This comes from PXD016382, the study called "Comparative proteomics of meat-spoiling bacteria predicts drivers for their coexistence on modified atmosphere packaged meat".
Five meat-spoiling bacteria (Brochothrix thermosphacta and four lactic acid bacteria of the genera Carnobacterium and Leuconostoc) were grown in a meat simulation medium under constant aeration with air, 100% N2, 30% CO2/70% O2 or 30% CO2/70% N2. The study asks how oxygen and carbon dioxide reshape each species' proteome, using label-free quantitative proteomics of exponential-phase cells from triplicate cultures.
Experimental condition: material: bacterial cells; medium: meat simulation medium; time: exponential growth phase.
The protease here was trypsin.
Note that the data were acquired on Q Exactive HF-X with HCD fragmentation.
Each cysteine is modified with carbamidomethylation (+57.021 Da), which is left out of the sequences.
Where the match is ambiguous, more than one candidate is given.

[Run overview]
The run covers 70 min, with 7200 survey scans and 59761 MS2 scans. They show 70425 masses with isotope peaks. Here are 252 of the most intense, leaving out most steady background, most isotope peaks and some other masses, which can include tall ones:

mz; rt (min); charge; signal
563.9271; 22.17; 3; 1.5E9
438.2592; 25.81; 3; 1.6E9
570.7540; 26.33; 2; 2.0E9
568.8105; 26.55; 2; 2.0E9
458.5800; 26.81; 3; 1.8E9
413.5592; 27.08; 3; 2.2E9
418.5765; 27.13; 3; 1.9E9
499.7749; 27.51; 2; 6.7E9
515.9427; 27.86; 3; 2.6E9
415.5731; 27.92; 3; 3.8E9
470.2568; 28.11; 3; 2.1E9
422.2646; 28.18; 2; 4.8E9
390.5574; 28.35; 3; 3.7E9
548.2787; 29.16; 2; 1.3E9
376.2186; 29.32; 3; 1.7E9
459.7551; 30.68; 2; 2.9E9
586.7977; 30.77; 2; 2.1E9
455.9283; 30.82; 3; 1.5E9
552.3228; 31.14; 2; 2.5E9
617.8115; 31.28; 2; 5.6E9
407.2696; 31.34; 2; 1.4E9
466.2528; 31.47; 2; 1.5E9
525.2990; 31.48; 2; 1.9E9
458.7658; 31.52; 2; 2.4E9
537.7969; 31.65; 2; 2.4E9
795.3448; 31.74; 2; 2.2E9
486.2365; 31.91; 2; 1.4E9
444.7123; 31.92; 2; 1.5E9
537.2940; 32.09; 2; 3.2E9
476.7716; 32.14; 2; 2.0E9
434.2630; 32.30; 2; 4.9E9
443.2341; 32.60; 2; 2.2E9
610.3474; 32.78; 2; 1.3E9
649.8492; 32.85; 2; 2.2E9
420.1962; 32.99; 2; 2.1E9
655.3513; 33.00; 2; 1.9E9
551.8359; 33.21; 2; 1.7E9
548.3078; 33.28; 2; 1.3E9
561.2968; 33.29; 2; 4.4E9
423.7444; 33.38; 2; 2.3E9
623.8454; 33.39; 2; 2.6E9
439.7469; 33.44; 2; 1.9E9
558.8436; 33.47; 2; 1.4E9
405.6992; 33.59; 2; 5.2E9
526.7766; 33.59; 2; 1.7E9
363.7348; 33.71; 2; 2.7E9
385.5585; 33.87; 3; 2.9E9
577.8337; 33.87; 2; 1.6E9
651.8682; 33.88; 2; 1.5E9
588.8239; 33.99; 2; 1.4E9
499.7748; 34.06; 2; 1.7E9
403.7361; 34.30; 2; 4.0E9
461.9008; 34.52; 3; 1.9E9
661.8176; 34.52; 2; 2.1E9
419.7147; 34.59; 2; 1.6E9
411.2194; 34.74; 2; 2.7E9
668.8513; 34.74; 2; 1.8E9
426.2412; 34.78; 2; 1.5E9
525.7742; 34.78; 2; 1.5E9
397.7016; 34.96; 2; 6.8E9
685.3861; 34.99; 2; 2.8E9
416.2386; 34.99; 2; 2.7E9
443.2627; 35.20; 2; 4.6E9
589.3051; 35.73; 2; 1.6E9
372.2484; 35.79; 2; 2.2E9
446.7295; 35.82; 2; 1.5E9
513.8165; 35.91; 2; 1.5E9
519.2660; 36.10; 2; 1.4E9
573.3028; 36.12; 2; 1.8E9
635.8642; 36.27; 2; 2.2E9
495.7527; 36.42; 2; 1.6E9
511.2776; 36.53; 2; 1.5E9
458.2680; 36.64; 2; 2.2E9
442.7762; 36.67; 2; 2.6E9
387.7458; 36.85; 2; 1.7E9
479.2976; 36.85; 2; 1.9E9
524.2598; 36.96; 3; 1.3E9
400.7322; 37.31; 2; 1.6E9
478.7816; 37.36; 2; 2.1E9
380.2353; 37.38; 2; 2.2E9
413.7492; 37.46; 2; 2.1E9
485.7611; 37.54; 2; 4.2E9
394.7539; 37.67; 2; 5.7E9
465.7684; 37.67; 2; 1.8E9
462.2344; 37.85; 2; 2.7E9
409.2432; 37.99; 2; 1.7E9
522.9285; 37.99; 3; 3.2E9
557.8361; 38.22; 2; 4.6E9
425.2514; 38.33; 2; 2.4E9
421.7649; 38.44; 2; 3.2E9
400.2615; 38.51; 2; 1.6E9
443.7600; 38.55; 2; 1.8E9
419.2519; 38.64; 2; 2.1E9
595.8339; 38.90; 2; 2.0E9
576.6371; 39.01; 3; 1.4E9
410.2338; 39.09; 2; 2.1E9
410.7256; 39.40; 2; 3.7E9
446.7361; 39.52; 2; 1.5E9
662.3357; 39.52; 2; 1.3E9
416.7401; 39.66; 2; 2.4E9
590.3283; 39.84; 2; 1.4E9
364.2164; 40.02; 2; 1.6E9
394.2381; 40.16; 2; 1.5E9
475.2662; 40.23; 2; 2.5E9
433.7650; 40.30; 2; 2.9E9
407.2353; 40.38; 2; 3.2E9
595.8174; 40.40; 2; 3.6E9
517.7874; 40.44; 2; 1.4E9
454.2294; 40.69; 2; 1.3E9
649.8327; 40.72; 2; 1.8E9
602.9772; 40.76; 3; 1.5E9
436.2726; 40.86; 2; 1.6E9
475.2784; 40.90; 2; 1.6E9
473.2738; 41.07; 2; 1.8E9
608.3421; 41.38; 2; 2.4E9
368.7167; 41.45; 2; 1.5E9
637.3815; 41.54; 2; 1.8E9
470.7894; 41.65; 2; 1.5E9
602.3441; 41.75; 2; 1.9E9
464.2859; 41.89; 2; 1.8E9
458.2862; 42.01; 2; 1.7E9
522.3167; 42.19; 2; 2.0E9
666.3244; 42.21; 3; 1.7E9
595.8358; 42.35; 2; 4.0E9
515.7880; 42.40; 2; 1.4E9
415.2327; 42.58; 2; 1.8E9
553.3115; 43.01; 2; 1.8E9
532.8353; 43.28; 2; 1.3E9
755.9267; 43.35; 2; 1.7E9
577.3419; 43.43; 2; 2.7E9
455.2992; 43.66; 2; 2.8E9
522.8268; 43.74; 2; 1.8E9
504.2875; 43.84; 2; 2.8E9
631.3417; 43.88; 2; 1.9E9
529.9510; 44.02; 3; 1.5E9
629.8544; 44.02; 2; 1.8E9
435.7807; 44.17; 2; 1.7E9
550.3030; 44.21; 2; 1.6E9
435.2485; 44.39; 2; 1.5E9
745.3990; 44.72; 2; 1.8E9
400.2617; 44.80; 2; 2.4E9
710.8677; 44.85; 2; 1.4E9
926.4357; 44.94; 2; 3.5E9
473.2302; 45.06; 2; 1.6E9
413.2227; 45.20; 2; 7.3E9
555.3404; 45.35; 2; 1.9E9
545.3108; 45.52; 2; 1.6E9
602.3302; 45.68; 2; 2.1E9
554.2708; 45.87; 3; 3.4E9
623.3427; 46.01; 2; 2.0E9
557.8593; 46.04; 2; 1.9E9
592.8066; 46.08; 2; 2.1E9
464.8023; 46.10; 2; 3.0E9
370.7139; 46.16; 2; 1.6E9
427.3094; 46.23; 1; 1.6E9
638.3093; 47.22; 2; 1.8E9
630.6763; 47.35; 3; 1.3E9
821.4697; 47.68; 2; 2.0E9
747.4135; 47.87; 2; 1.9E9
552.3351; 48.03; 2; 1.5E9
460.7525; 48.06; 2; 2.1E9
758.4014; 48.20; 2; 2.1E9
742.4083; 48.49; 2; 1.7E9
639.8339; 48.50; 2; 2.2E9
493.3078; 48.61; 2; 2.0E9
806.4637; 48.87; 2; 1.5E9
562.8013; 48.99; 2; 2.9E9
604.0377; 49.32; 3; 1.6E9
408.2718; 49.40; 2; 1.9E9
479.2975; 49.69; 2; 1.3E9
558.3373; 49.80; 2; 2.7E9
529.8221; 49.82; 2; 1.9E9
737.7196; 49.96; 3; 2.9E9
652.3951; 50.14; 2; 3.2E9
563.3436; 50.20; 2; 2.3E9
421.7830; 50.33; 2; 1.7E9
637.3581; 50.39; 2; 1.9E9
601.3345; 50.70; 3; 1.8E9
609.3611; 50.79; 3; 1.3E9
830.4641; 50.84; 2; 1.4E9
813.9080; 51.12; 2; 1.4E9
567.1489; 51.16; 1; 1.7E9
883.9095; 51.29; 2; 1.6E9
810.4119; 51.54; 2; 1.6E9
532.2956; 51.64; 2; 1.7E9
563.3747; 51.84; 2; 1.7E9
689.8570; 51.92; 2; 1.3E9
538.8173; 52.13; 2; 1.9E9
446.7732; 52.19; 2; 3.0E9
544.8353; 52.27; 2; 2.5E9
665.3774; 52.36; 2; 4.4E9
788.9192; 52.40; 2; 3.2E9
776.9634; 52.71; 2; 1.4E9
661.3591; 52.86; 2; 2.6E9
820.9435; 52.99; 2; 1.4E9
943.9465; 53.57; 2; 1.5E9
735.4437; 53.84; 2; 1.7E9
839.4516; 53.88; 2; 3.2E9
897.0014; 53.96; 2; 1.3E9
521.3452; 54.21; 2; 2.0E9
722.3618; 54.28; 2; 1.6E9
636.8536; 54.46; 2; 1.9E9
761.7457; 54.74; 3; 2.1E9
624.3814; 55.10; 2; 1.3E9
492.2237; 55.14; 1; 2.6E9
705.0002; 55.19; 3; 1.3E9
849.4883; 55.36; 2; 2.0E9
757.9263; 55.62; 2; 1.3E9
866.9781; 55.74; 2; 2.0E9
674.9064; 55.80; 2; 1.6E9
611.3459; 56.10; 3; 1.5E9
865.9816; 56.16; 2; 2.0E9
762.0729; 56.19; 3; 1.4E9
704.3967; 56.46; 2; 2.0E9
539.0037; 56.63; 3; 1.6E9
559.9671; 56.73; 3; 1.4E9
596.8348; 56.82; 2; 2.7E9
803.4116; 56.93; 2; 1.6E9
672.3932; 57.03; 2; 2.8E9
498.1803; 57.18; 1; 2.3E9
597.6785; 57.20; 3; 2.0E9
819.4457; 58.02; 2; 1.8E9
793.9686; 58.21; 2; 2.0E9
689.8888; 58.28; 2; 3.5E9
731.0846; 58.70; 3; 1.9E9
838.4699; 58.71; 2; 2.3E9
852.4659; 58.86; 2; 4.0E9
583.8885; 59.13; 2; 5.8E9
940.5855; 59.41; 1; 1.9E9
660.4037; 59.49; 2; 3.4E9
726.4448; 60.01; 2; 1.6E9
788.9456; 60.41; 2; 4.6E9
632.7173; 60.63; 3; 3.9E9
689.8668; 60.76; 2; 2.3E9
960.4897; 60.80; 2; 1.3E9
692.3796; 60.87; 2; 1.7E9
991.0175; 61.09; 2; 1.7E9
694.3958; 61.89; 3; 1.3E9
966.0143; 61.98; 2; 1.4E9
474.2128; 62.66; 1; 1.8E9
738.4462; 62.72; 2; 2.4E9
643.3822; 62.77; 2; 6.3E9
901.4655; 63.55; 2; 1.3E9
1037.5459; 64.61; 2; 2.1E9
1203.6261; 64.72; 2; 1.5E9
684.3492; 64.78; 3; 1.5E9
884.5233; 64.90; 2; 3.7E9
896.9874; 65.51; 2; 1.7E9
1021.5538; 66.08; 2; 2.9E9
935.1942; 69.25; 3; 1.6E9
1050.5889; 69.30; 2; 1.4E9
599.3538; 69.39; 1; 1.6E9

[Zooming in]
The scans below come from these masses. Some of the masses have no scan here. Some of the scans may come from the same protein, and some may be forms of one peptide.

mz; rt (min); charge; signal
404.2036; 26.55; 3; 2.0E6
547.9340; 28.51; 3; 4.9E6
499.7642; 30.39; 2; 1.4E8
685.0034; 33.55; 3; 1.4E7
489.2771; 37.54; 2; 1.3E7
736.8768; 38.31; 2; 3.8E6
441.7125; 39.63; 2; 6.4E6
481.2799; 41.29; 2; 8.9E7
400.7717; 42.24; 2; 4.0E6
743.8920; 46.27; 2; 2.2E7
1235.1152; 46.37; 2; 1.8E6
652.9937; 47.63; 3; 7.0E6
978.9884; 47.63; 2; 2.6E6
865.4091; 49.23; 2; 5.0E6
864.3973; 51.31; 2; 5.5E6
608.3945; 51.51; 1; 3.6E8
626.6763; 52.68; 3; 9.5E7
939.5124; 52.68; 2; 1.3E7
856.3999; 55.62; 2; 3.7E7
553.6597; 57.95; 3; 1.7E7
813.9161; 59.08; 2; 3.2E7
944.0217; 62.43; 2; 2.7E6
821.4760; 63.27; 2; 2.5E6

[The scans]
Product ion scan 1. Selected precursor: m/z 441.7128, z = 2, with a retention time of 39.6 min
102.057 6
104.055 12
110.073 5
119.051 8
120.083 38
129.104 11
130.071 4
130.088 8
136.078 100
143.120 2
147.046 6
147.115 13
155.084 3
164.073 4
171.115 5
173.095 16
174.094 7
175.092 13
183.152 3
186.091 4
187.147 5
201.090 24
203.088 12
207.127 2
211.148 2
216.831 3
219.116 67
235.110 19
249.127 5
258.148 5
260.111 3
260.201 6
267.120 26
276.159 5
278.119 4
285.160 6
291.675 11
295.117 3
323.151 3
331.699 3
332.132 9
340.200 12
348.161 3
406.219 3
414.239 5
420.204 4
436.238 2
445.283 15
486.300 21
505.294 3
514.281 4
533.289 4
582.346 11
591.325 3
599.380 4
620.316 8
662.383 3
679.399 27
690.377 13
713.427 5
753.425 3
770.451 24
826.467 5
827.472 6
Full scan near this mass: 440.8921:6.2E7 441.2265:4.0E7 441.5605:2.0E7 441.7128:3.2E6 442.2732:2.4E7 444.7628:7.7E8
Annotated peaks: M immonium at 104.055 | F immonium at 120.083 | y1-NH3 at 130.088 | y1 at 147.115 | a2 at 235.110 | y2-NH3 at 258.148 | y3 at 406.219 | y5 at 620.316
First choice: DFDVMQK
Match probability: 90%
Other candidates: none
From: ATP-dependent Clp protease ATP-binding subunit (CNY62_06330, A0A1D2KCM1)

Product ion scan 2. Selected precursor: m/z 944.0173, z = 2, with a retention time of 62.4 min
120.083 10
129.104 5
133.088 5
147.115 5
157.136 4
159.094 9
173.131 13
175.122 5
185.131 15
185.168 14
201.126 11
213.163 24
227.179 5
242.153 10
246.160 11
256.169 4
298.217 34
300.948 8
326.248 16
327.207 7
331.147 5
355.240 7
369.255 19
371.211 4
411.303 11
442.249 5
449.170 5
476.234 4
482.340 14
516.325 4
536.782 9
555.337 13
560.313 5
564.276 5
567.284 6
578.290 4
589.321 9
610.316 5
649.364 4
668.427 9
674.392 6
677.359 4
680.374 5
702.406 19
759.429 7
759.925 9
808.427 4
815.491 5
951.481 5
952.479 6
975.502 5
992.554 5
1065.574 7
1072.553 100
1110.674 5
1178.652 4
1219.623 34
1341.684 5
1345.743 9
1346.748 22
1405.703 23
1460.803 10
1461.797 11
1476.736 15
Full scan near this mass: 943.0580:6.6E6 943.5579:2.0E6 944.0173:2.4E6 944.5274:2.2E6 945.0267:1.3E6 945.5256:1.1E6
Annotated peaks: F immonium at 120.083 | a2 at 157.136 | W immonium at 159.094 | y1 at 175.122 | b2 at 185.131 | internal IL at 227.179 | b3 at 298.217 | internal IAW at 371.211 | b4 at 411.303 | b5 at 482.340 | y11(2+) at 536.782 | y12(2+) at 610.316 | b6 at 668.427 | y7 at 702.406 | b7 at 815.491 | y10 at 975.502 | y11 at 1072.553 | y12 at 1219.623 | y13 at 1405.703 | y14 at 1476.736
First choice: AILIAWFPGSEGANALTR
Match probability: 90%
Other candidates: none
From: beta-glucosidase (CNY62_02925, A0A291KE00)

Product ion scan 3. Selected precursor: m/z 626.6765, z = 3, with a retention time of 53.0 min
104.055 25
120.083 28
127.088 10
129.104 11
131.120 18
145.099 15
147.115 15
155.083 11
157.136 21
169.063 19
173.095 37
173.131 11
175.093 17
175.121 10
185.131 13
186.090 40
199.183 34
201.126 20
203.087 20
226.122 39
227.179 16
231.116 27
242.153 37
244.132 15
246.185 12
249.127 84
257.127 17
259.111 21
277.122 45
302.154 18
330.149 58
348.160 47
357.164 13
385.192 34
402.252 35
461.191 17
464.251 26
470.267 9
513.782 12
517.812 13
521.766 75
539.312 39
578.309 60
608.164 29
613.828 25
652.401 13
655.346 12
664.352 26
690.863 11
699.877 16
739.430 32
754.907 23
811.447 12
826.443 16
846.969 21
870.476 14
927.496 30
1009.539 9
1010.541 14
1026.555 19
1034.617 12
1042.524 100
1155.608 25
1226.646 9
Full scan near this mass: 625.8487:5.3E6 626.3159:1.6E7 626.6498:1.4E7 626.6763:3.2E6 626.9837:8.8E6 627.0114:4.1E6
Annotated peaks: F immonium at 120.083 | y1-H2O at 129.104 | y1 at 147.115 | b2-NH3 at 169.063 | b2 at 186.090 | y2 at 246.185 | b3 at 257.127 | y13(2+) at 754.907 | y14(2+) at 811.447 | y15(2+) at 846.969
First choice: GQAISIDLDKDDTFIVK
Match probability: 90%
Other candidates: none
From: ATP-dependent Clp protease ATP-binding subunit (CNY62_06330, A0A1D2KCM1)

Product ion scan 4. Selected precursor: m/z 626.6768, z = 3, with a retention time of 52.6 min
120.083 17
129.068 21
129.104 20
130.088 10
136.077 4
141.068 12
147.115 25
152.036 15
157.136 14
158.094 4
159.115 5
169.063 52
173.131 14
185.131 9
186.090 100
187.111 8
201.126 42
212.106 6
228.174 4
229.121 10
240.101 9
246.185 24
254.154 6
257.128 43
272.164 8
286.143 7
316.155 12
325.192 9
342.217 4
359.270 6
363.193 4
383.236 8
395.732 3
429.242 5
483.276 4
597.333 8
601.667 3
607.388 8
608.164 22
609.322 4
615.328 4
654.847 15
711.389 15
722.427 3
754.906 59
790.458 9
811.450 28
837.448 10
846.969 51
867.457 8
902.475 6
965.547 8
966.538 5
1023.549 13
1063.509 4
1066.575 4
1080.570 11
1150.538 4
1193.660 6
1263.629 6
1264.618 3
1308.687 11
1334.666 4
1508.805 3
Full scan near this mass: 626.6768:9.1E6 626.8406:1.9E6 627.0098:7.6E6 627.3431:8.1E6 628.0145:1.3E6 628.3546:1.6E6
Same precursor as scan 3 and at about the same time. Shared peaks include scan 3's b2, b3, y1, y2, y13(2+), y14(2+) and y15(2+).
Annotated peaks: F immonium at 120.083 | y1-H2O at 129.104 | y1-NH3 at 130.088 | y1 at 147.115 | internal AI-CO at 157.136 | a2 at 158.094 | b2-NH3 at 169.063 | internal IS-CO at 173.131 | internal AI at 185.131 | b2 at 186.090 | internal IS at 201.126 | y2-H2O at 228.174 | internal ID at 229.121 | b3-NH3 at 240.101 | y2 at 246.185 | internal AIS-H2O at 254.154 | b3 at 257.128 | internal AIS at 272.164 | internal SID at 316.155 | y3 at 359.270 | internal ISID at 429.242 | y8(2+) at 483.276 | y10(2+) at 597.333 | y5 at 607.388 | y11(2+) at 654.847 | y12(2+) at 711.389 | y13(2+) at 754.906 | y14(2+) at 811.450 | y7 at 837.448 | y15(2+) at 846.969 | y8 at 965.547 | y9 at 1080.570 | y10 at 1193.660 | y11 at 1308.687 | y13 at 1508.805
First choice: GQAISIDLDKDDTFIVK
Match probability: 99%
Other candidates: none
From: ATP-dependent Clp protease ATP-binding subunit (CNY62_06330, A0A1D2KCM1)

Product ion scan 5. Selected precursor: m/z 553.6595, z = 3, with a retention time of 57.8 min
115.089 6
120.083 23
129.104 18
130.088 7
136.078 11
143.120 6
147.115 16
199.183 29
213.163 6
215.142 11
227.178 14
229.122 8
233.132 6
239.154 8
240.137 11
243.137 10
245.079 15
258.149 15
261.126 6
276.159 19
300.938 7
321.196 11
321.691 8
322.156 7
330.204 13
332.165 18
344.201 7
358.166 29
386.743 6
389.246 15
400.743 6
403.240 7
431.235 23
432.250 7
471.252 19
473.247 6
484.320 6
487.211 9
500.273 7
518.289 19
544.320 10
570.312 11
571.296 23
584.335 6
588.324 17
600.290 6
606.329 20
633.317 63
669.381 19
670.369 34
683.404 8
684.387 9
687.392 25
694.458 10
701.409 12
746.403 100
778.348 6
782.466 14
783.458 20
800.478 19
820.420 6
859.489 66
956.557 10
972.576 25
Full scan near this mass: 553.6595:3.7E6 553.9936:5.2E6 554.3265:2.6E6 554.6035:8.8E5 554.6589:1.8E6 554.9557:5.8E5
Annotated peaks: b2-H2O(2+) at 120.083 | y1-H2O at 129.104 | y1-NH3 at 130.088 | Y immonium at 136.078 | y1 at 147.115 | internal LL-CO at 199.183 | internal VL at 213.163 | internal EI-CO at 215.142 | internal LL at 227.178 | internal LD at 229.122 | internal PY-CO at 233.132 | b2-H2O at 239.154 | b2-NH3 at 240.137 | internal EI at 243.137 | internal DE at 245.079 | y2-H2O at 258.149 | internal PY at 261.126 | y2 at 276.159 | internal PYA at 332.165 | b6(2+) at 344.201 | internal LDE at 358.166 | y3 at 389.246 | b7(2+) at 400.743 | internal PYAV at 431.235 | internal LLDE at 471.252 | internal DEIE at 487.211 | y4 at 518.289 | internal PYAVL at 544.320 | b5-H2O at 570.312 | b5-NH3 at 571.296 | b5 at 588.324 | y5 at 633.317 | b6-H2O at 669.381 | b6-NH3 at 670.369 | b12-H2O(2+) at 683.404 | b6 at 687.392 | y6 at 746.403 | b7-H2O at 782.466 | b7-NH3 at 783.458 | b7 at 800.478 | y7 at 859.489 | y8 at 972.576
First choice: QKPYAVLLLDEIEK
Match probability: 99%
Other candidates: none
From: ATP-dependent Clp protease ATP-binding subunit (CNY62_06330, A0A1D2KCM1)
Further peaks fit a co-eluting peptide: KLELPLFDVSSSGIR (3+, m/z 554.32): b4 at 484.320 | y6 at 606.329 | b6 at 694.458 | b8 at 956.557

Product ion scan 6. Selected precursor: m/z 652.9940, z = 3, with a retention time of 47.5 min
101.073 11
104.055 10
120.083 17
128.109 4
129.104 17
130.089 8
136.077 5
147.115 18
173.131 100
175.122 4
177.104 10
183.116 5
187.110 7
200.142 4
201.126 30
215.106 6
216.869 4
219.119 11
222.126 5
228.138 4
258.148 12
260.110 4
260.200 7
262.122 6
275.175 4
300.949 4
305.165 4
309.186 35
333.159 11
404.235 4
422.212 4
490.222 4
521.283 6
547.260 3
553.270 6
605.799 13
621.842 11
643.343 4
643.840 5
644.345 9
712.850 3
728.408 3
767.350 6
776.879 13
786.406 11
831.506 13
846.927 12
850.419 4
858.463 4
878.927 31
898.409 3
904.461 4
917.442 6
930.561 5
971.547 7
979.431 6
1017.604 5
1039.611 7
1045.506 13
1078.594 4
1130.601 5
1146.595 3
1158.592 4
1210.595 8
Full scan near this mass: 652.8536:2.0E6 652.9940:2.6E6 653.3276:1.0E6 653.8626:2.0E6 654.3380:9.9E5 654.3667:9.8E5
Annotated peaks: Q immonium at 101.073 | M immonium at 104.055 | F immonium at 120.083 | y1-H2O at 129.104 | y1-NH3 at 130.089 | y1 at 147.115 | a2 at 173.131 | b2-H2O at 183.116 | internal VD-CO at 187.110 | b2 at 201.126 | internal VD at 215.106 | internal GAV at 228.138 | b3 at 258.148 | internal GFG at 262.122 | y2 at 275.175 | internal GFGA at 333.159 | y3 at 422.212 | y4 at 521.283 | y10(2+) at 605.799 | y12(2+) at 712.850 | y14(2+) at 776.879 | y16-CH4SO(2+) at 846.927 | y15(2+) at 850.419 | y16(2+) at 878.927 | y7 at 898.409 | y10-CH4SO at 1146.595 | y10 at 1210.595
First choice: TVGFGAVDPSKDFDVM(+15.99)QK
Match probability: 99%
Other candidates: none
From: ATP-dependent Clp protease ATP-binding subunit (CNY62_06330, A0A1D2KCM1)

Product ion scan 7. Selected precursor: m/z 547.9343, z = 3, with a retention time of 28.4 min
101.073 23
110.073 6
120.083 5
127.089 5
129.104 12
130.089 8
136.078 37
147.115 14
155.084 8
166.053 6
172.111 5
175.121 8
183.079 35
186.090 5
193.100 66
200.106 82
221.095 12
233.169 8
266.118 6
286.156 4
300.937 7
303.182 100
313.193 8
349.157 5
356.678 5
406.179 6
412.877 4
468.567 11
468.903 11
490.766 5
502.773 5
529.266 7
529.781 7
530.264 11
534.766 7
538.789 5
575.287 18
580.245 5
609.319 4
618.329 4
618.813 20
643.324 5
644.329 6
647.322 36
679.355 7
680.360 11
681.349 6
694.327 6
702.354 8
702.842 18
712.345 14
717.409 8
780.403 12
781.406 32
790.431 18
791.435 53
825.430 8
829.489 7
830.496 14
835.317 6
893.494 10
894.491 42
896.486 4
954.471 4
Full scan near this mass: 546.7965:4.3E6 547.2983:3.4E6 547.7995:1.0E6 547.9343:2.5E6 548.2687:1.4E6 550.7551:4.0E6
Annotated peaks: Q immonium at 101.073 | H immonium at 110.073 | y1-H2O at 129.104 | y1-NH3 at 130.089 | Y immonium at 136.078 | y1 at 147.115 | a2 at 193.100 | b2 at 221.095 | b3 at 349.157 | y6(2+) at 356.678 | b4 at 406.179 | y9(2+) at 534.766 | y5 at 575.287 | y11(2+) at 618.813 | y12(2+) at 647.322 | y6-H2O at 694.327 | y13-H2O(2+) at 702.354 | y13-NH3(2+) at 702.842 | y6 at 712.345 | y7 at 825.430 | y8 at 954.471
First choice: GYQGPANELHGNQEK
Match probability: 99%
Other candidates: none
From: beta-glucosidase (CNY62_02925, A0A291KE00)
Further peaks fit a co-eluting peptide: AQLTAM(+15.99)NTVK (2+, m/z 546.80): b2 at 200.106 | b3 at 313.193 | y6 at 679.355 | y7 at 780.403 | y8 at 893.494

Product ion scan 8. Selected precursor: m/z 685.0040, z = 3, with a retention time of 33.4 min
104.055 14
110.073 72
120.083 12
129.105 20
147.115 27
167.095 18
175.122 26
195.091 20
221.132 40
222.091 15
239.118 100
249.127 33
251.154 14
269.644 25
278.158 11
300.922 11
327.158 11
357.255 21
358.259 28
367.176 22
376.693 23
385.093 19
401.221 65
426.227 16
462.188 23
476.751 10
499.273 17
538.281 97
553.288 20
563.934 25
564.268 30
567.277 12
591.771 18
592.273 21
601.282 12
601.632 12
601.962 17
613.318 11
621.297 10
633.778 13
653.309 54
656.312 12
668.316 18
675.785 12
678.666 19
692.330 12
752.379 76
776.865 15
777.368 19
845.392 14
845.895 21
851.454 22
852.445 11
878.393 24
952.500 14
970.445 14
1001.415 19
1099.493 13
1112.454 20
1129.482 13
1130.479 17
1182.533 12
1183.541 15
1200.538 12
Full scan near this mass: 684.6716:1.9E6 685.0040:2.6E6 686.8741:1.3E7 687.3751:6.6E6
Annotated peaks: -
First choice: not identified

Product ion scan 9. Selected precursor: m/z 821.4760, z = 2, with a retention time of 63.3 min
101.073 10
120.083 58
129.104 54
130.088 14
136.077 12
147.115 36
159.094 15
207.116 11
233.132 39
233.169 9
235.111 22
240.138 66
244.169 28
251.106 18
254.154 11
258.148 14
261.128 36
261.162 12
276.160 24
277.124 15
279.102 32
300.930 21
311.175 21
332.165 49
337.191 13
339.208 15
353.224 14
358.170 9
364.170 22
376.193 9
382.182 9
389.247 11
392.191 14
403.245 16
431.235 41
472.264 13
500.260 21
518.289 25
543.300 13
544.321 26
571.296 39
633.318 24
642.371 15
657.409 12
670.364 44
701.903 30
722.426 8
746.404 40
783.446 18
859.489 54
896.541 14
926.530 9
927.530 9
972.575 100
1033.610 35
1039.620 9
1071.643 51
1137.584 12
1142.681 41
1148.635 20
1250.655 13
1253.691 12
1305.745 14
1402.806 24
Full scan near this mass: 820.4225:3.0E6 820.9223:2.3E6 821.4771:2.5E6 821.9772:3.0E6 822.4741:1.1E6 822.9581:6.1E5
Against scan 5, the neutral mass is about 17.02 Da lighter. Recurring here: that scan's y1, y2, y3, y4, y5, y6, y7 and y8. Shifted by that mass: scan 5's b5 to 571.296, b6 to 670.364, b7 to 783.446.
Annotated peaks: Q immonium at 101.073 | y1-H2O at 129.104 | y1-NH3 at 130.088 | Y immonium at 136.077 | y1 at 147.115 | internal YA-CO at 207.116 | internal PY-CO at 233.132 | internal YA at 235.111 | b2 at 240.138 | y2-H2O at 258.148 | internal PY at 261.128 | y2 at 276.160 | internal PYA at 332.165 | b3 at 337.191 | y3 at 389.247 | internal PYAV at 431.235 | a4 at 472.264 | b4 at 500.260 | y4 at 518.289 | a5 at 543.300 | internal PYAVL at 544.321 | b5 at 571.296 | y5 at 633.318 | a6 at 642.371 | internal PYAVLL at 657.409 | b6 at 670.364 | y12(2+) at 701.903 | y6 at 746.404 | b7 at 783.446 | y7 at 859.489 | b8 at 896.541 | y8 at 972.575 | y9 at 1071.643 | y10 at 1142.681 | b11 at 1253.691 | y11 at 1305.745 | y12 at 1402.806
First choice: (-17.03)-QKPYAVLLLDEIEK
Match probability: 90%
Other candidates: none
From: ATP-dependent Clp protease ATP-binding subunit (CNY62_06330, A0A1D2KCM1)

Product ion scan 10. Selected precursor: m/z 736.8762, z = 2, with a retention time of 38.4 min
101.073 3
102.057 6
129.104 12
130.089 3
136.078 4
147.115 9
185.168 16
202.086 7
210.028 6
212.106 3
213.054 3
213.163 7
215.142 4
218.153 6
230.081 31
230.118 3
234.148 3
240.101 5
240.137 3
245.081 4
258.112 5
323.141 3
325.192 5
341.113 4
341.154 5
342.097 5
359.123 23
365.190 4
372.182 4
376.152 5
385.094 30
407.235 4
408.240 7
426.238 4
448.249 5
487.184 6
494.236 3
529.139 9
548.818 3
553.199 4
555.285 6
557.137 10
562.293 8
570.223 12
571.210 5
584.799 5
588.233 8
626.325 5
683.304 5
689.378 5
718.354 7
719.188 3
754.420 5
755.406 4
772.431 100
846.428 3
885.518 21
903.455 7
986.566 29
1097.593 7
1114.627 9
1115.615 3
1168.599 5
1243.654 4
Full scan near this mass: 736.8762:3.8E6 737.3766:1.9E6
Annotated peaks: Q immonium at 101.073 | E immonium at 102.057 | y1-H2O at 129.104 | y1-NH3 at 130.089 | y1 at 147.115 | a2 at 202.086 | internal QT-H2O at 212.106 | b2-NH3 at 213.054 | internal TL at 215.142 | y2 at 218.153 | b2 at 230.081 | internal QT at 230.118 | internal EQ-H2O at 240.101 | internal DE at 245.081 | internal EQ at 258.112 | internal PLN at 325.192 | b3-H2O at 341.113 | b3-NH3 at 342.097 | b3 at 359.123 | internal PLNT at 426.238 | y4 at 448.249 | b4 at 487.184 | y10-H2O(2+) at 548.818 | internal PLNTE at 555.285 | y5 at 562.293 | b5-H2O at 570.223 | b5-NH3 at 571.210 | b5 at 588.233 | internal PLNTEA at 626.325 | b6-H2O at 683.304 | y7-H2O at 754.420 | y7-NH3 at 755.406 | y7 at 772.431 | y8 at 885.518 | y9 at 986.566 | y10-NH3 at 1097.593 | y10 at 1114.627
First choice: NDEQTLPLNTEAK
Match probability: 99%
Other candidates: none
From: beta-glucosidase (CNY62_02925, A0A291KE00)

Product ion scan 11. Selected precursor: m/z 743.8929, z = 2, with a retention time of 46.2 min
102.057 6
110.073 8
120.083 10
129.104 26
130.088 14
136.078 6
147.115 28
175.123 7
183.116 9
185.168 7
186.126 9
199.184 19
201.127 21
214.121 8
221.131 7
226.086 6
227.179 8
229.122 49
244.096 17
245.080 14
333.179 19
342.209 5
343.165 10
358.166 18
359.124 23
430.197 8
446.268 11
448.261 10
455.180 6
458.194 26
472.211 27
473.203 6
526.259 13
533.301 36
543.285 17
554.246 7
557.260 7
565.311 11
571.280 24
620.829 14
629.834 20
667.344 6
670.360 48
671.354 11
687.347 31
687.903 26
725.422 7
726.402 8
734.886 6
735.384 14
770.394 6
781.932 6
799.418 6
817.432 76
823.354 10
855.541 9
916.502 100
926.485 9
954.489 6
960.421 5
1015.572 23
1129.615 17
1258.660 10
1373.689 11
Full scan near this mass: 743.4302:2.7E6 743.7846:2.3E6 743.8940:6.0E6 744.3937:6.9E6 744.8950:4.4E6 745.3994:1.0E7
Annotated peaks: E immonium at 102.057 | H immonium at 110.073 | F immonium at 120.083 | y1-H2O at 129.104 | y1-NH3 at 130.088 | y1 at 147.115 | internal NV-CO at 186.126 | a2 at 201.127 | internal NV at 214.121 | internal EN-H2O at 226.086 | b2 at 229.122 | internal EN at 244.096 | internal DE at 245.080 | y3 at 333.179 | internal ENV at 343.165 | b3 at 358.166 | internal DEN at 359.124 | y4 at 446.268 | b4-NH3 at 455.180 | internal DENV at 458.194 | b4 at 472.211 | y5 at 533.301 | a5 at 543.285 | y10(2+) at 565.311 | b5 at 571.280 | y11-H2O(2+) at 620.829 | y11(2+) at 629.834 | y6 at 670.360 | y12(2+) at 687.347 | prec-H2O(2+) at 734.886 | prec-NH3(2+) at 735.384 | y7-H2O at 799.418 | y7 at 817.432 | y8 at 916.502 | a8 at 926.485 | b8 at 954.489 | y9 at 1015.572 | y10 at 1129.615 | y11 at 1258.660 | y12 at 1373.689
First choice: IDENVVFHSLGEK
Match probability: 99%
Other candidates: none
From: ATP-dependent Clp protease ATP-binding subunit (CNY62_06330, A0A1D2KCM1)

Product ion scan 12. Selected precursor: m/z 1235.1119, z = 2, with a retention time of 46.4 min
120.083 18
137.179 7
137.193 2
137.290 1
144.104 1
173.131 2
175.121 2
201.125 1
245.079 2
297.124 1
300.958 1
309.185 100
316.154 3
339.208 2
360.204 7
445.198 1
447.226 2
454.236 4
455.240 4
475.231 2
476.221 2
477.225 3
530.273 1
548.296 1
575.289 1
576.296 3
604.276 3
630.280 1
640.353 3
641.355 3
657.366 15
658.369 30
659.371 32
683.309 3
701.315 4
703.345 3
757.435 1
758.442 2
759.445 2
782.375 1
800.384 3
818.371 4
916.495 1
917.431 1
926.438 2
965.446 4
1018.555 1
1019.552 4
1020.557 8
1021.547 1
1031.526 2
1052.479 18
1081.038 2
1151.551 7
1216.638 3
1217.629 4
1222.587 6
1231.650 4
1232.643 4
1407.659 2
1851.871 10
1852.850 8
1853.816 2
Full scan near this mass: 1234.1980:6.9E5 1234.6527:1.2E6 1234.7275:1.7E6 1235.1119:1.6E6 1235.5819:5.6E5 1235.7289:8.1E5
Annotated peaks: -
First choice: unknown

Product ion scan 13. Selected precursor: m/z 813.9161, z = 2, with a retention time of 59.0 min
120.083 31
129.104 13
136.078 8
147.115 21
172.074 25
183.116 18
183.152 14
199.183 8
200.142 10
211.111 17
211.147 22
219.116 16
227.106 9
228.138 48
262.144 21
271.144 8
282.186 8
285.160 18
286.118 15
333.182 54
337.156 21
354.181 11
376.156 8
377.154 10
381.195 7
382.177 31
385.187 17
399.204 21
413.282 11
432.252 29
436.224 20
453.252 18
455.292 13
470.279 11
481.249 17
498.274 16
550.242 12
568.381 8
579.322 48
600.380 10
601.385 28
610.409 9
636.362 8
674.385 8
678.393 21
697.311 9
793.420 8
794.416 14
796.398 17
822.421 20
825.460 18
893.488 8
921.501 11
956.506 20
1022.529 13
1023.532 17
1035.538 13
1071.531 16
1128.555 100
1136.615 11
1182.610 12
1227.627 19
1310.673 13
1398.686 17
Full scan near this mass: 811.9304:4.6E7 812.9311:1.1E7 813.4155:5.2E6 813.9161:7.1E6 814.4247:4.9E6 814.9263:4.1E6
Annotated peaks: -
First choice: unidentified

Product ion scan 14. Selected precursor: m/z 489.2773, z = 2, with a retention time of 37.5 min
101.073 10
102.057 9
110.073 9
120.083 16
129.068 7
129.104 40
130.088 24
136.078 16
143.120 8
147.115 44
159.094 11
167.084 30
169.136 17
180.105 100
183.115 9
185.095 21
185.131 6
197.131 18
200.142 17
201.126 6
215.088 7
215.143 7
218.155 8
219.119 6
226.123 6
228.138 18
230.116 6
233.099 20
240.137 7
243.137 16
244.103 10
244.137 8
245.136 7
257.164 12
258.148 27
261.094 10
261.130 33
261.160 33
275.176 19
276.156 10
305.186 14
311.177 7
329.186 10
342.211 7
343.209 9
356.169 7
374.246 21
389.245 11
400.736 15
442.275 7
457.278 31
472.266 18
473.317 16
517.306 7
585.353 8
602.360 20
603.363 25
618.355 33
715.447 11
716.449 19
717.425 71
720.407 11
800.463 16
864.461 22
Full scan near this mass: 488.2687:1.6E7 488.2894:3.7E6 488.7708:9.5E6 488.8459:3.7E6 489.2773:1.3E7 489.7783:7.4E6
Annotated peaks: Q immonium at 101.073 | E immonium at 102.057 | y1-H2O at 129.104 | y1-NH3 at 130.088 | y1 at 147.115 | b2-CH4SO at 197.131 | y2-H2O at 258.148 | b2 at 261.130 | internal VTQ-H2O at 311.177 | internal VTQ at 329.186 | y3 at 389.245 | internal VTQL at 442.275 | prec-CH4SO(2+) at 457.278 | y4 at 517.306 | y5 at 618.355 | y6 at 717.425 | y7-CH4SO at 800.463 | y7 at 864.461
First choice: LM(+15.99)VTQLEK
Match probability: 99%
Other candidates: none
From: ATP-dependent Clp protease ATP-binding subunit (CNY62_06330, A0A1D2KCM1)

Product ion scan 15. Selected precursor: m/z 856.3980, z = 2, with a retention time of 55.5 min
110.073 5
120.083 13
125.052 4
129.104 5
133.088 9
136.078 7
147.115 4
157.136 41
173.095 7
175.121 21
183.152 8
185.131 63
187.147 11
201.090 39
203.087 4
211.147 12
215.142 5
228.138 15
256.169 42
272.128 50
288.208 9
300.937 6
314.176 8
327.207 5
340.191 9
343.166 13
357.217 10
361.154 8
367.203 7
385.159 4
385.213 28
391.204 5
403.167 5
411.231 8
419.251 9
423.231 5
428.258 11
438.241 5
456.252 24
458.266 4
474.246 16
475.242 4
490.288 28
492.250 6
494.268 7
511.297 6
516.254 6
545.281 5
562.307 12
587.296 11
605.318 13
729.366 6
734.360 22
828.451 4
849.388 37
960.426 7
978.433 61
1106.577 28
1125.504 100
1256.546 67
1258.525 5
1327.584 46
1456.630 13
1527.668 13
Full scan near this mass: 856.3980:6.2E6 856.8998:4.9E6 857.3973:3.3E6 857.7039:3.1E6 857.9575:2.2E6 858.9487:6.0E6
Annotated peaks: F immonium at 120.083 | a2 at 157.136 | internal AE-CO at 173.095 | y1 at 175.121 | b2 at 185.131 | internal AE at 201.090 | internal AM at 203.087 | b3 at 256.169 | internal AEA at 272.128 | y2 at 288.208 | internal LAE at 314.176 | a4 at 357.217 | b4-H2O at 367.203 | b4 at 385.213 | internal AEAM at 403.167 | y3 at 419.251 | a5 at 428.258 | b5-H2O at 438.241 | b5 at 456.252 | y4 at 490.288 | b6 at 587.296 | y5 at 605.318 | b7 at 734.360 | y7 at 849.388 | b9-H2O at 960.426 | b9 at 978.433 | y9 at 1125.504 | y10 at 1256.546 | y11 at 1327.584 | y12 at 1456.630 | y13 at 1527.668
First choice: ALAEAMFEDEDAMIR
Match probability: 99%
Other candidates: none
From: ATP-dependent Clp protease ATP-binding subunit (CNY62_06330, A0A1D2KCM1)

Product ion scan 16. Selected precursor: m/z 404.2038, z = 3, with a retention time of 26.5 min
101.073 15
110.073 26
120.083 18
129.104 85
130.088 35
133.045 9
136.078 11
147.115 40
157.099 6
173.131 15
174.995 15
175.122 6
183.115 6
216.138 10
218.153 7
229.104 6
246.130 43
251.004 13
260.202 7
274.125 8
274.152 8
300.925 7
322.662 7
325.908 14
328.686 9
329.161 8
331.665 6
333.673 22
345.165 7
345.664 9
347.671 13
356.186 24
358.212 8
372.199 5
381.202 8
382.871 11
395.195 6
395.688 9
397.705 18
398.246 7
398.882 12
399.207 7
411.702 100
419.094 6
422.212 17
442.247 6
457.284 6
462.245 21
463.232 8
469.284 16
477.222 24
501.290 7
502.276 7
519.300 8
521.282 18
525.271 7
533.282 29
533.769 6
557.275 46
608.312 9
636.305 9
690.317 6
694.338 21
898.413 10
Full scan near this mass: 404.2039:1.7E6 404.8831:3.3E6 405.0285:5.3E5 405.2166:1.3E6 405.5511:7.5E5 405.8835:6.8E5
Compared with scan 6, the neutral mass is about 746.37 Da lighter. Shared peaks include that scan's y1, y3, y4 and y7.
Annotated peaks: Q immonium at 101.073 | F immonium at 120.083 | y1-H2O at 129.104 | y1-NH3 at 130.088 | y1 at 147.115 | b3(2+) at 157.099 | b6(2+) at 345.664 | y3-CH4SO at 358.212 | prec-CH4SO(3+) at 382.871 | b7(2+) at 395.195 | y3 at 422.212 | y4-CH4SO at 457.284 | y4 at 521.282 | y9-CH4SO(2+) at 525.271 | y9(2+) at 557.275 | y5 at 636.305 | b6 at 690.317 | y7 at 898.413
First choice: PSKDFDVM(+15.99)QK
Match probability: 99%
Other candidates: none
From: ATP-dependent Clp protease ATP-binding subunit (CNY62_06330, A0A1D2KCM1)

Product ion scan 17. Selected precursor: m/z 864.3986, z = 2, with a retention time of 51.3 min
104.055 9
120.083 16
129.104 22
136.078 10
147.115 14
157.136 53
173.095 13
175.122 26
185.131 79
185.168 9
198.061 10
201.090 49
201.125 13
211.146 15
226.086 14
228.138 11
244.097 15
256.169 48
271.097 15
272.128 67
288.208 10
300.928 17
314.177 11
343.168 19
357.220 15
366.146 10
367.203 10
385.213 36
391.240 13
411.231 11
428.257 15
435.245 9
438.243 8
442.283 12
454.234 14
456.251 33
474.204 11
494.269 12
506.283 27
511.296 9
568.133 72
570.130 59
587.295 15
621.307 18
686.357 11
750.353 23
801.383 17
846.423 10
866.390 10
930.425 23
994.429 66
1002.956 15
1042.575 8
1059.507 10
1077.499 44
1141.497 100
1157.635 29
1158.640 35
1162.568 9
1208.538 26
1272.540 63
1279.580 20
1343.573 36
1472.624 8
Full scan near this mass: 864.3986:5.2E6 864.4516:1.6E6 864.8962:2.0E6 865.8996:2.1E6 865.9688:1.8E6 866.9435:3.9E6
Against scan 15, the neutral mass is about 16.00 Da heavier. Shared peaks include that scan's b2, b3, b4, b5, b6, y1 and y2. Moved by the same mass: scan 15's y3 to 435.245, y4 to 506.283, y5 to 621.307, y9 to 1141.497, y10 to 1272.540.
Annotated peaks: M immonium at 104.055 | F immonium at 120.083 | a2 at 157.136 | internal AE-CO at 173.095 | y1 at 175.122 | b2 at 185.131 | internal AE at 201.090 | b3 at 256.169 | internal AEA at 272.128 | y2 at 288.208 | internal LAE at 314.177 | a4 at 357.220 | b4-H2O at 367.203 | b4 at 385.213 | a5 at 428.257 | y3 at 435.245 | b5-H2O at 438.243 | y4-CH4SO at 442.283 | b5 at 456.251 | y4 at 506.283 | b6 at 587.295 | y5 at 621.307 | y6-CH4SO at 686.357 | y6 at 750.353 | y7-CH4SO at 801.383 | y8-CH4SO at 930.425 | y8 at 994.429 | y9-CH4SO at 1077.499 | y9 at 1141.497 | y10-CH4SO at 1208.538 | y10 at 1272.540 | y11-CH4SO at 1279.580 | y11 at 1343.573 | y12 at 1472.624
First choice: ALAEAMFEDEDAM(+15.99)IR
Match probability: 99%
Other candidates: none
From: ATP-dependent Clp protease ATP-binding subunit (CNY62_06330, A0A1D2KCM1)

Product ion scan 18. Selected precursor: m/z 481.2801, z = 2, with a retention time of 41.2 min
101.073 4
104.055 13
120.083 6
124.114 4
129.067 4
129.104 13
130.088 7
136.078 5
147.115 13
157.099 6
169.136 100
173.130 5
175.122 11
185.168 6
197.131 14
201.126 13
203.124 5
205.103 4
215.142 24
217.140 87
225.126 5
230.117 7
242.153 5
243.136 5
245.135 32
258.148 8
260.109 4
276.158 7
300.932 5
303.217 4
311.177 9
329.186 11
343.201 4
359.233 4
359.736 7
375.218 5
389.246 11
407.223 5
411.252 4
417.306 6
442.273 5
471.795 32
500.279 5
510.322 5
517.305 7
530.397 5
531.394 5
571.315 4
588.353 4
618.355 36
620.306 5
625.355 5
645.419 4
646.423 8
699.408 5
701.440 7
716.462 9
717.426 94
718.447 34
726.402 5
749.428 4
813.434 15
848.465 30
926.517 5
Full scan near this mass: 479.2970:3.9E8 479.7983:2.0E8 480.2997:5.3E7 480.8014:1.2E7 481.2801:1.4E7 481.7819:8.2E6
Against scan 14, the neutral mass is about 15.99 Da lighter. The peaks in common include scan 14's y1, y3, y4, y5 and y6. Shifted by that mass: scan 14's b2 to 245.135, y7 to 848.465.
Annotated peaks: Q immonium at 101.073 | M immonium at 104.055 | y1-H2O at 129.104 | y1-NH3 at 130.088 | y1 at 147.115 | internal VT-CO at 173.130 | internal VT at 201.126 | internal LE-CO at 215.142 | a2 at 217.140 | internal LE-H2O at 225.126 | internal TQ at 230.117 | internal QL at 242.153 | internal LE at 243.136 | b2 at 245.135 | y2-H2O at 258.148 | y2 at 276.158 | internal VTQ-H2O at 311.177 | internal VTQ at 329.186 | internal TQL at 343.201 | y3 at 389.246 | internal VTQL at 442.273 | y4-NH3 at 500.279 | y4 at 517.305 | y5 at 618.355 | y6-H2O at 699.408 | y6 at 717.426 | y7 at 848.465
First choice: LMVTQLEK
Match probability: 99%
Other candidates: none
From: ATP-dependent Clp protease ATP-binding subunit (CNY62_06330, A0A1D2KCM1)
Further peaks fit a co-eluting peptide: VGTMGALSTDVHVR (3+, m/z 481.59): b2 at 157.099 | y1 at 175.122 | y3 at 411.252 | y4 at 510.322 | y5 at 625.355 | y6 at 726.402 | y7 at 813.434 | y8 at 926.517

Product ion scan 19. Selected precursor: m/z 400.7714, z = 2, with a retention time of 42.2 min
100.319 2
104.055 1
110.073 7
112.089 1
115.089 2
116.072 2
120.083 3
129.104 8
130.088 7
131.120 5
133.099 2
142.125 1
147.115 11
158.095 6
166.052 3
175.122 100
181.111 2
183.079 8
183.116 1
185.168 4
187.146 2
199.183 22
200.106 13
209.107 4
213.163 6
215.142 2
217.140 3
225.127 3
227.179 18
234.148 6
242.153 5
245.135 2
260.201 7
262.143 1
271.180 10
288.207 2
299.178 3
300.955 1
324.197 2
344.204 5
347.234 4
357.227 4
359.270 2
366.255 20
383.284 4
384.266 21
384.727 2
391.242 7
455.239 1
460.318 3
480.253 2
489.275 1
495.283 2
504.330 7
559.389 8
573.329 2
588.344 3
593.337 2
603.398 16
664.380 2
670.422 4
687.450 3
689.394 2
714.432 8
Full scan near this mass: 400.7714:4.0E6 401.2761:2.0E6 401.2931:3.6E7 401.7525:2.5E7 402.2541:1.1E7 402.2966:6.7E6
Annotated peaks: y1-H2O at 129.104 | y1-NH3 at 130.088 | y1 at 147.115 | b2-NH3 at 225.127 | y2 at 234.148 | b2 at 242.153 | b3-NH3 at 324.197 | y3 at 347.234 | y4 at 460.318 | y5 at 559.389 | y6-NH3 at 670.422 | y6 at 687.450
First choice: LQVLLSK
Match probability: 90%
Other candidates: none
From: beta-glucosidase (CNY62_02925, A0A291KE00)

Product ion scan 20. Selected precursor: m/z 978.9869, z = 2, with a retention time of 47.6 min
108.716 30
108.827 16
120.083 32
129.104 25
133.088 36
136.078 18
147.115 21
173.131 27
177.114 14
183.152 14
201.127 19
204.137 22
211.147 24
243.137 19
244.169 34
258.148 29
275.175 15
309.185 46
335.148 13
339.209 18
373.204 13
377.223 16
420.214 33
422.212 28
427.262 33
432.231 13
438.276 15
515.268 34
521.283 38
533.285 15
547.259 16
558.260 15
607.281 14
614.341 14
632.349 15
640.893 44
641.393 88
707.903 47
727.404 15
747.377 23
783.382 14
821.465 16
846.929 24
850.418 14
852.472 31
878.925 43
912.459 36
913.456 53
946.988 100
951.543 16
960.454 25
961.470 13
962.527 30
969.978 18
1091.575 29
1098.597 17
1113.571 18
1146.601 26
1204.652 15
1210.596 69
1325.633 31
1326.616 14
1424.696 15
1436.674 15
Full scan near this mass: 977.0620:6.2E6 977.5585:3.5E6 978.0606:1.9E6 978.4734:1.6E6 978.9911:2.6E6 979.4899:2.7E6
The same neutral mass as scan 6, at another charge and at about the same time. Shared peaks include scan 6's b3, y1, y2, y3, y4, y10, y15(2+) and y16(2+).
Annotated peaks: F immonium at 120.083 | y1-H2O at 129.104 | y1 at 147.115 | a2 at 173.131 | b2 at 201.127 | b3 at 258.148 | y2 at 275.175 | y3 at 422.212 | b6-H2O at 515.268 | y4 at 521.283 | b6 at 533.285 | b7-H2O at 614.341 | b7 at 632.349 | b8 at 747.377 | y6 at 783.382 | y16-CH4SO(2+) at 846.929 | y15(2+) at 850.418 | y16(2+) at 878.925 | b10-H2O at 913.456 | prec-CH4SO(2+) at 946.988 | prec-H2O(2+) at 969.978 | y10-CH4SO at 1146.601 | y10 at 1210.596 | y11 at 1325.633 | y12 at 1424.696
First choice: TVGFGAVDPSKDFDVM(+15.99)QK
Match probability: 99%
Other candidates: none
From: ATP-dependent Clp protease ATP-binding subunit (CNY62_06330, A0A1D2KCM1)

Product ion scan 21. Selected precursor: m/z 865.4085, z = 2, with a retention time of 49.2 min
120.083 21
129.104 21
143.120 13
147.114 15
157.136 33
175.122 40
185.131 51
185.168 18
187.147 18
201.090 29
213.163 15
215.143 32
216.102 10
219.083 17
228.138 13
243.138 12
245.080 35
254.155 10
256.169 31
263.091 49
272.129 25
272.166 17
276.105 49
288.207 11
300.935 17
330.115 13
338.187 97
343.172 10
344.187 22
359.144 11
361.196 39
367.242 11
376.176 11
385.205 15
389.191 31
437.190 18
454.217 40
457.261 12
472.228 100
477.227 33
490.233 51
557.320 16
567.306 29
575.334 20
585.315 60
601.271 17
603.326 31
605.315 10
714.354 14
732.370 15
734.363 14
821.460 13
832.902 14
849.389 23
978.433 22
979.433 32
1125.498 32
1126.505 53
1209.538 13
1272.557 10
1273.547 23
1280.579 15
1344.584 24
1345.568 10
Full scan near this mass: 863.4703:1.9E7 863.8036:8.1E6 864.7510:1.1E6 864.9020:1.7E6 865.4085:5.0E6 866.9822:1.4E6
Annotated peaks: F immonium at 120.083 | a2 at 157.136 | y1 at 175.122 | b2 at 185.131 | b3 at 256.169 | y2 at 288.207 | y5 at 605.315 | y6 at 734.363 | y7 at 849.389 | y8 at 978.433 | y8+i at 979.433 | y9 at 1125.498 | y9+i at 1126.505
First choice: ALAEAM(+15.99)FEDEDAMIR picked at isotope +2
Match probability: 90%
Other candidates: none
From: ATP-dependent Clp protease ATP-binding subunit (CNY62_06330, A0A1D2KCM1)

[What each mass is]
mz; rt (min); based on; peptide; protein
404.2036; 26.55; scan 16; PSKDFDVM(+15.99)QK; ATP-dependent Clp protease ATP-binding subunit (A0A1D2KCM1)
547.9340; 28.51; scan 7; GYQGPANELHGNQEK; beta-glucosidase (A0A291KE00)
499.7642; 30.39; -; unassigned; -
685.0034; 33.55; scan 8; unassigned; -
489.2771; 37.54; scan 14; LM(+15.99)VTQLEK; ATP-dependent Clp protease ATP-binding subunit (A0A1D2KCM1)
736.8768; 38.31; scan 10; NDEQTLPLNTEAK; beta-glucosidase (A0A291KE00)
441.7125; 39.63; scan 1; DFDVMQK; ATP-dependent Clp protease ATP-binding subunit (A0A1D2KCM1)
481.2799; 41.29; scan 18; LMVTQLEK; ATP-dependent Clp protease ATP-binding subunit (A0A1D2KCM1)
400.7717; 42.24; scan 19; LQVLLSK; beta-glucosidase (A0A291KE00)
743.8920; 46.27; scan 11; IDENVVFHSLGEK; ATP-dependent Clp protease ATP-binding subunit (A0A1D2KCM1)
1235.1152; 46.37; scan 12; unassigned; -
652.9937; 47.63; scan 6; TVGFGAVDPSKDFDVM(+15.99)QK; ATP-dependent Clp protease ATP-binding subunit (A0A1D2KCM1)
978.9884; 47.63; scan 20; TVGFGAVDPSKDFDVM(+15.99)QK; ATP-dependent Clp protease ATP-binding subunit (A0A1D2KCM1)
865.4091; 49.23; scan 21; ALAEAM(+15.99)FEDEDAMIR picked at isotope +2; ATP-dependent Clp protease ATP-binding subunit (A0A1D2KCM1)
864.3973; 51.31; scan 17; ALAEAMFEDEDAM(+15.99)IR; ATP-dependent Clp protease ATP-binding subunit (A0A1D2KCM1)
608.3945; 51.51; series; probably a PEG-type polymer or detergent, one of a series 44.026 Da apart in neutral mass; -
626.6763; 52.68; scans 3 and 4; GQAISIDLDKDDTFIVK; ATP-dependent Clp protease ATP-binding subunit (A0A1D2KCM1)
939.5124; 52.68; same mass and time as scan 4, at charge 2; GQAISIDLDKDDTFIVK; ATP-dependent Clp protease ATP-binding subunit (A0A1D2KCM1)
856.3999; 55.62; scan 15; ALAEAMFEDEDAMIR; ATP-dependent Clp protease ATP-binding subunit (A0A1D2KCM1)
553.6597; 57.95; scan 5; QKPYAVLLLDEIEK; ATP-dependent Clp protease ATP-binding subunit (A0A1D2KCM1)
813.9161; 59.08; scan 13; unassigned; -
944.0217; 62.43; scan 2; AILIAWFPGSEGANALTR; beta-glucosidase (A0A291KE00)
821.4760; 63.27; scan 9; (-17.03)-QKPYAVLLLDEIEK; ATP-dependent Clp protease ATP-binding subunit (A0A1D2KCM1)

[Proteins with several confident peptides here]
- Scans 1, 3, 4, 5, 6, 9, 11, 14, 15, 16, 17, 18, 20 and 21: 8 peptides of ATP-dependent Clp protease ATP-binding subunit (CNY62_06330, A0A1D2KCM1). These scans cover residues 556-570, 607-620, 669-686, 704-716, 724-731 and 788-804 of its 833 residues.
- Scans 2, 7, 10 and 19: 4 peptides of beta-glucosidase (CNY62_02925, A0A291KE00). These scans cover residues 7-13, 171-185, 377-389 and 519-536 of its 723 residues.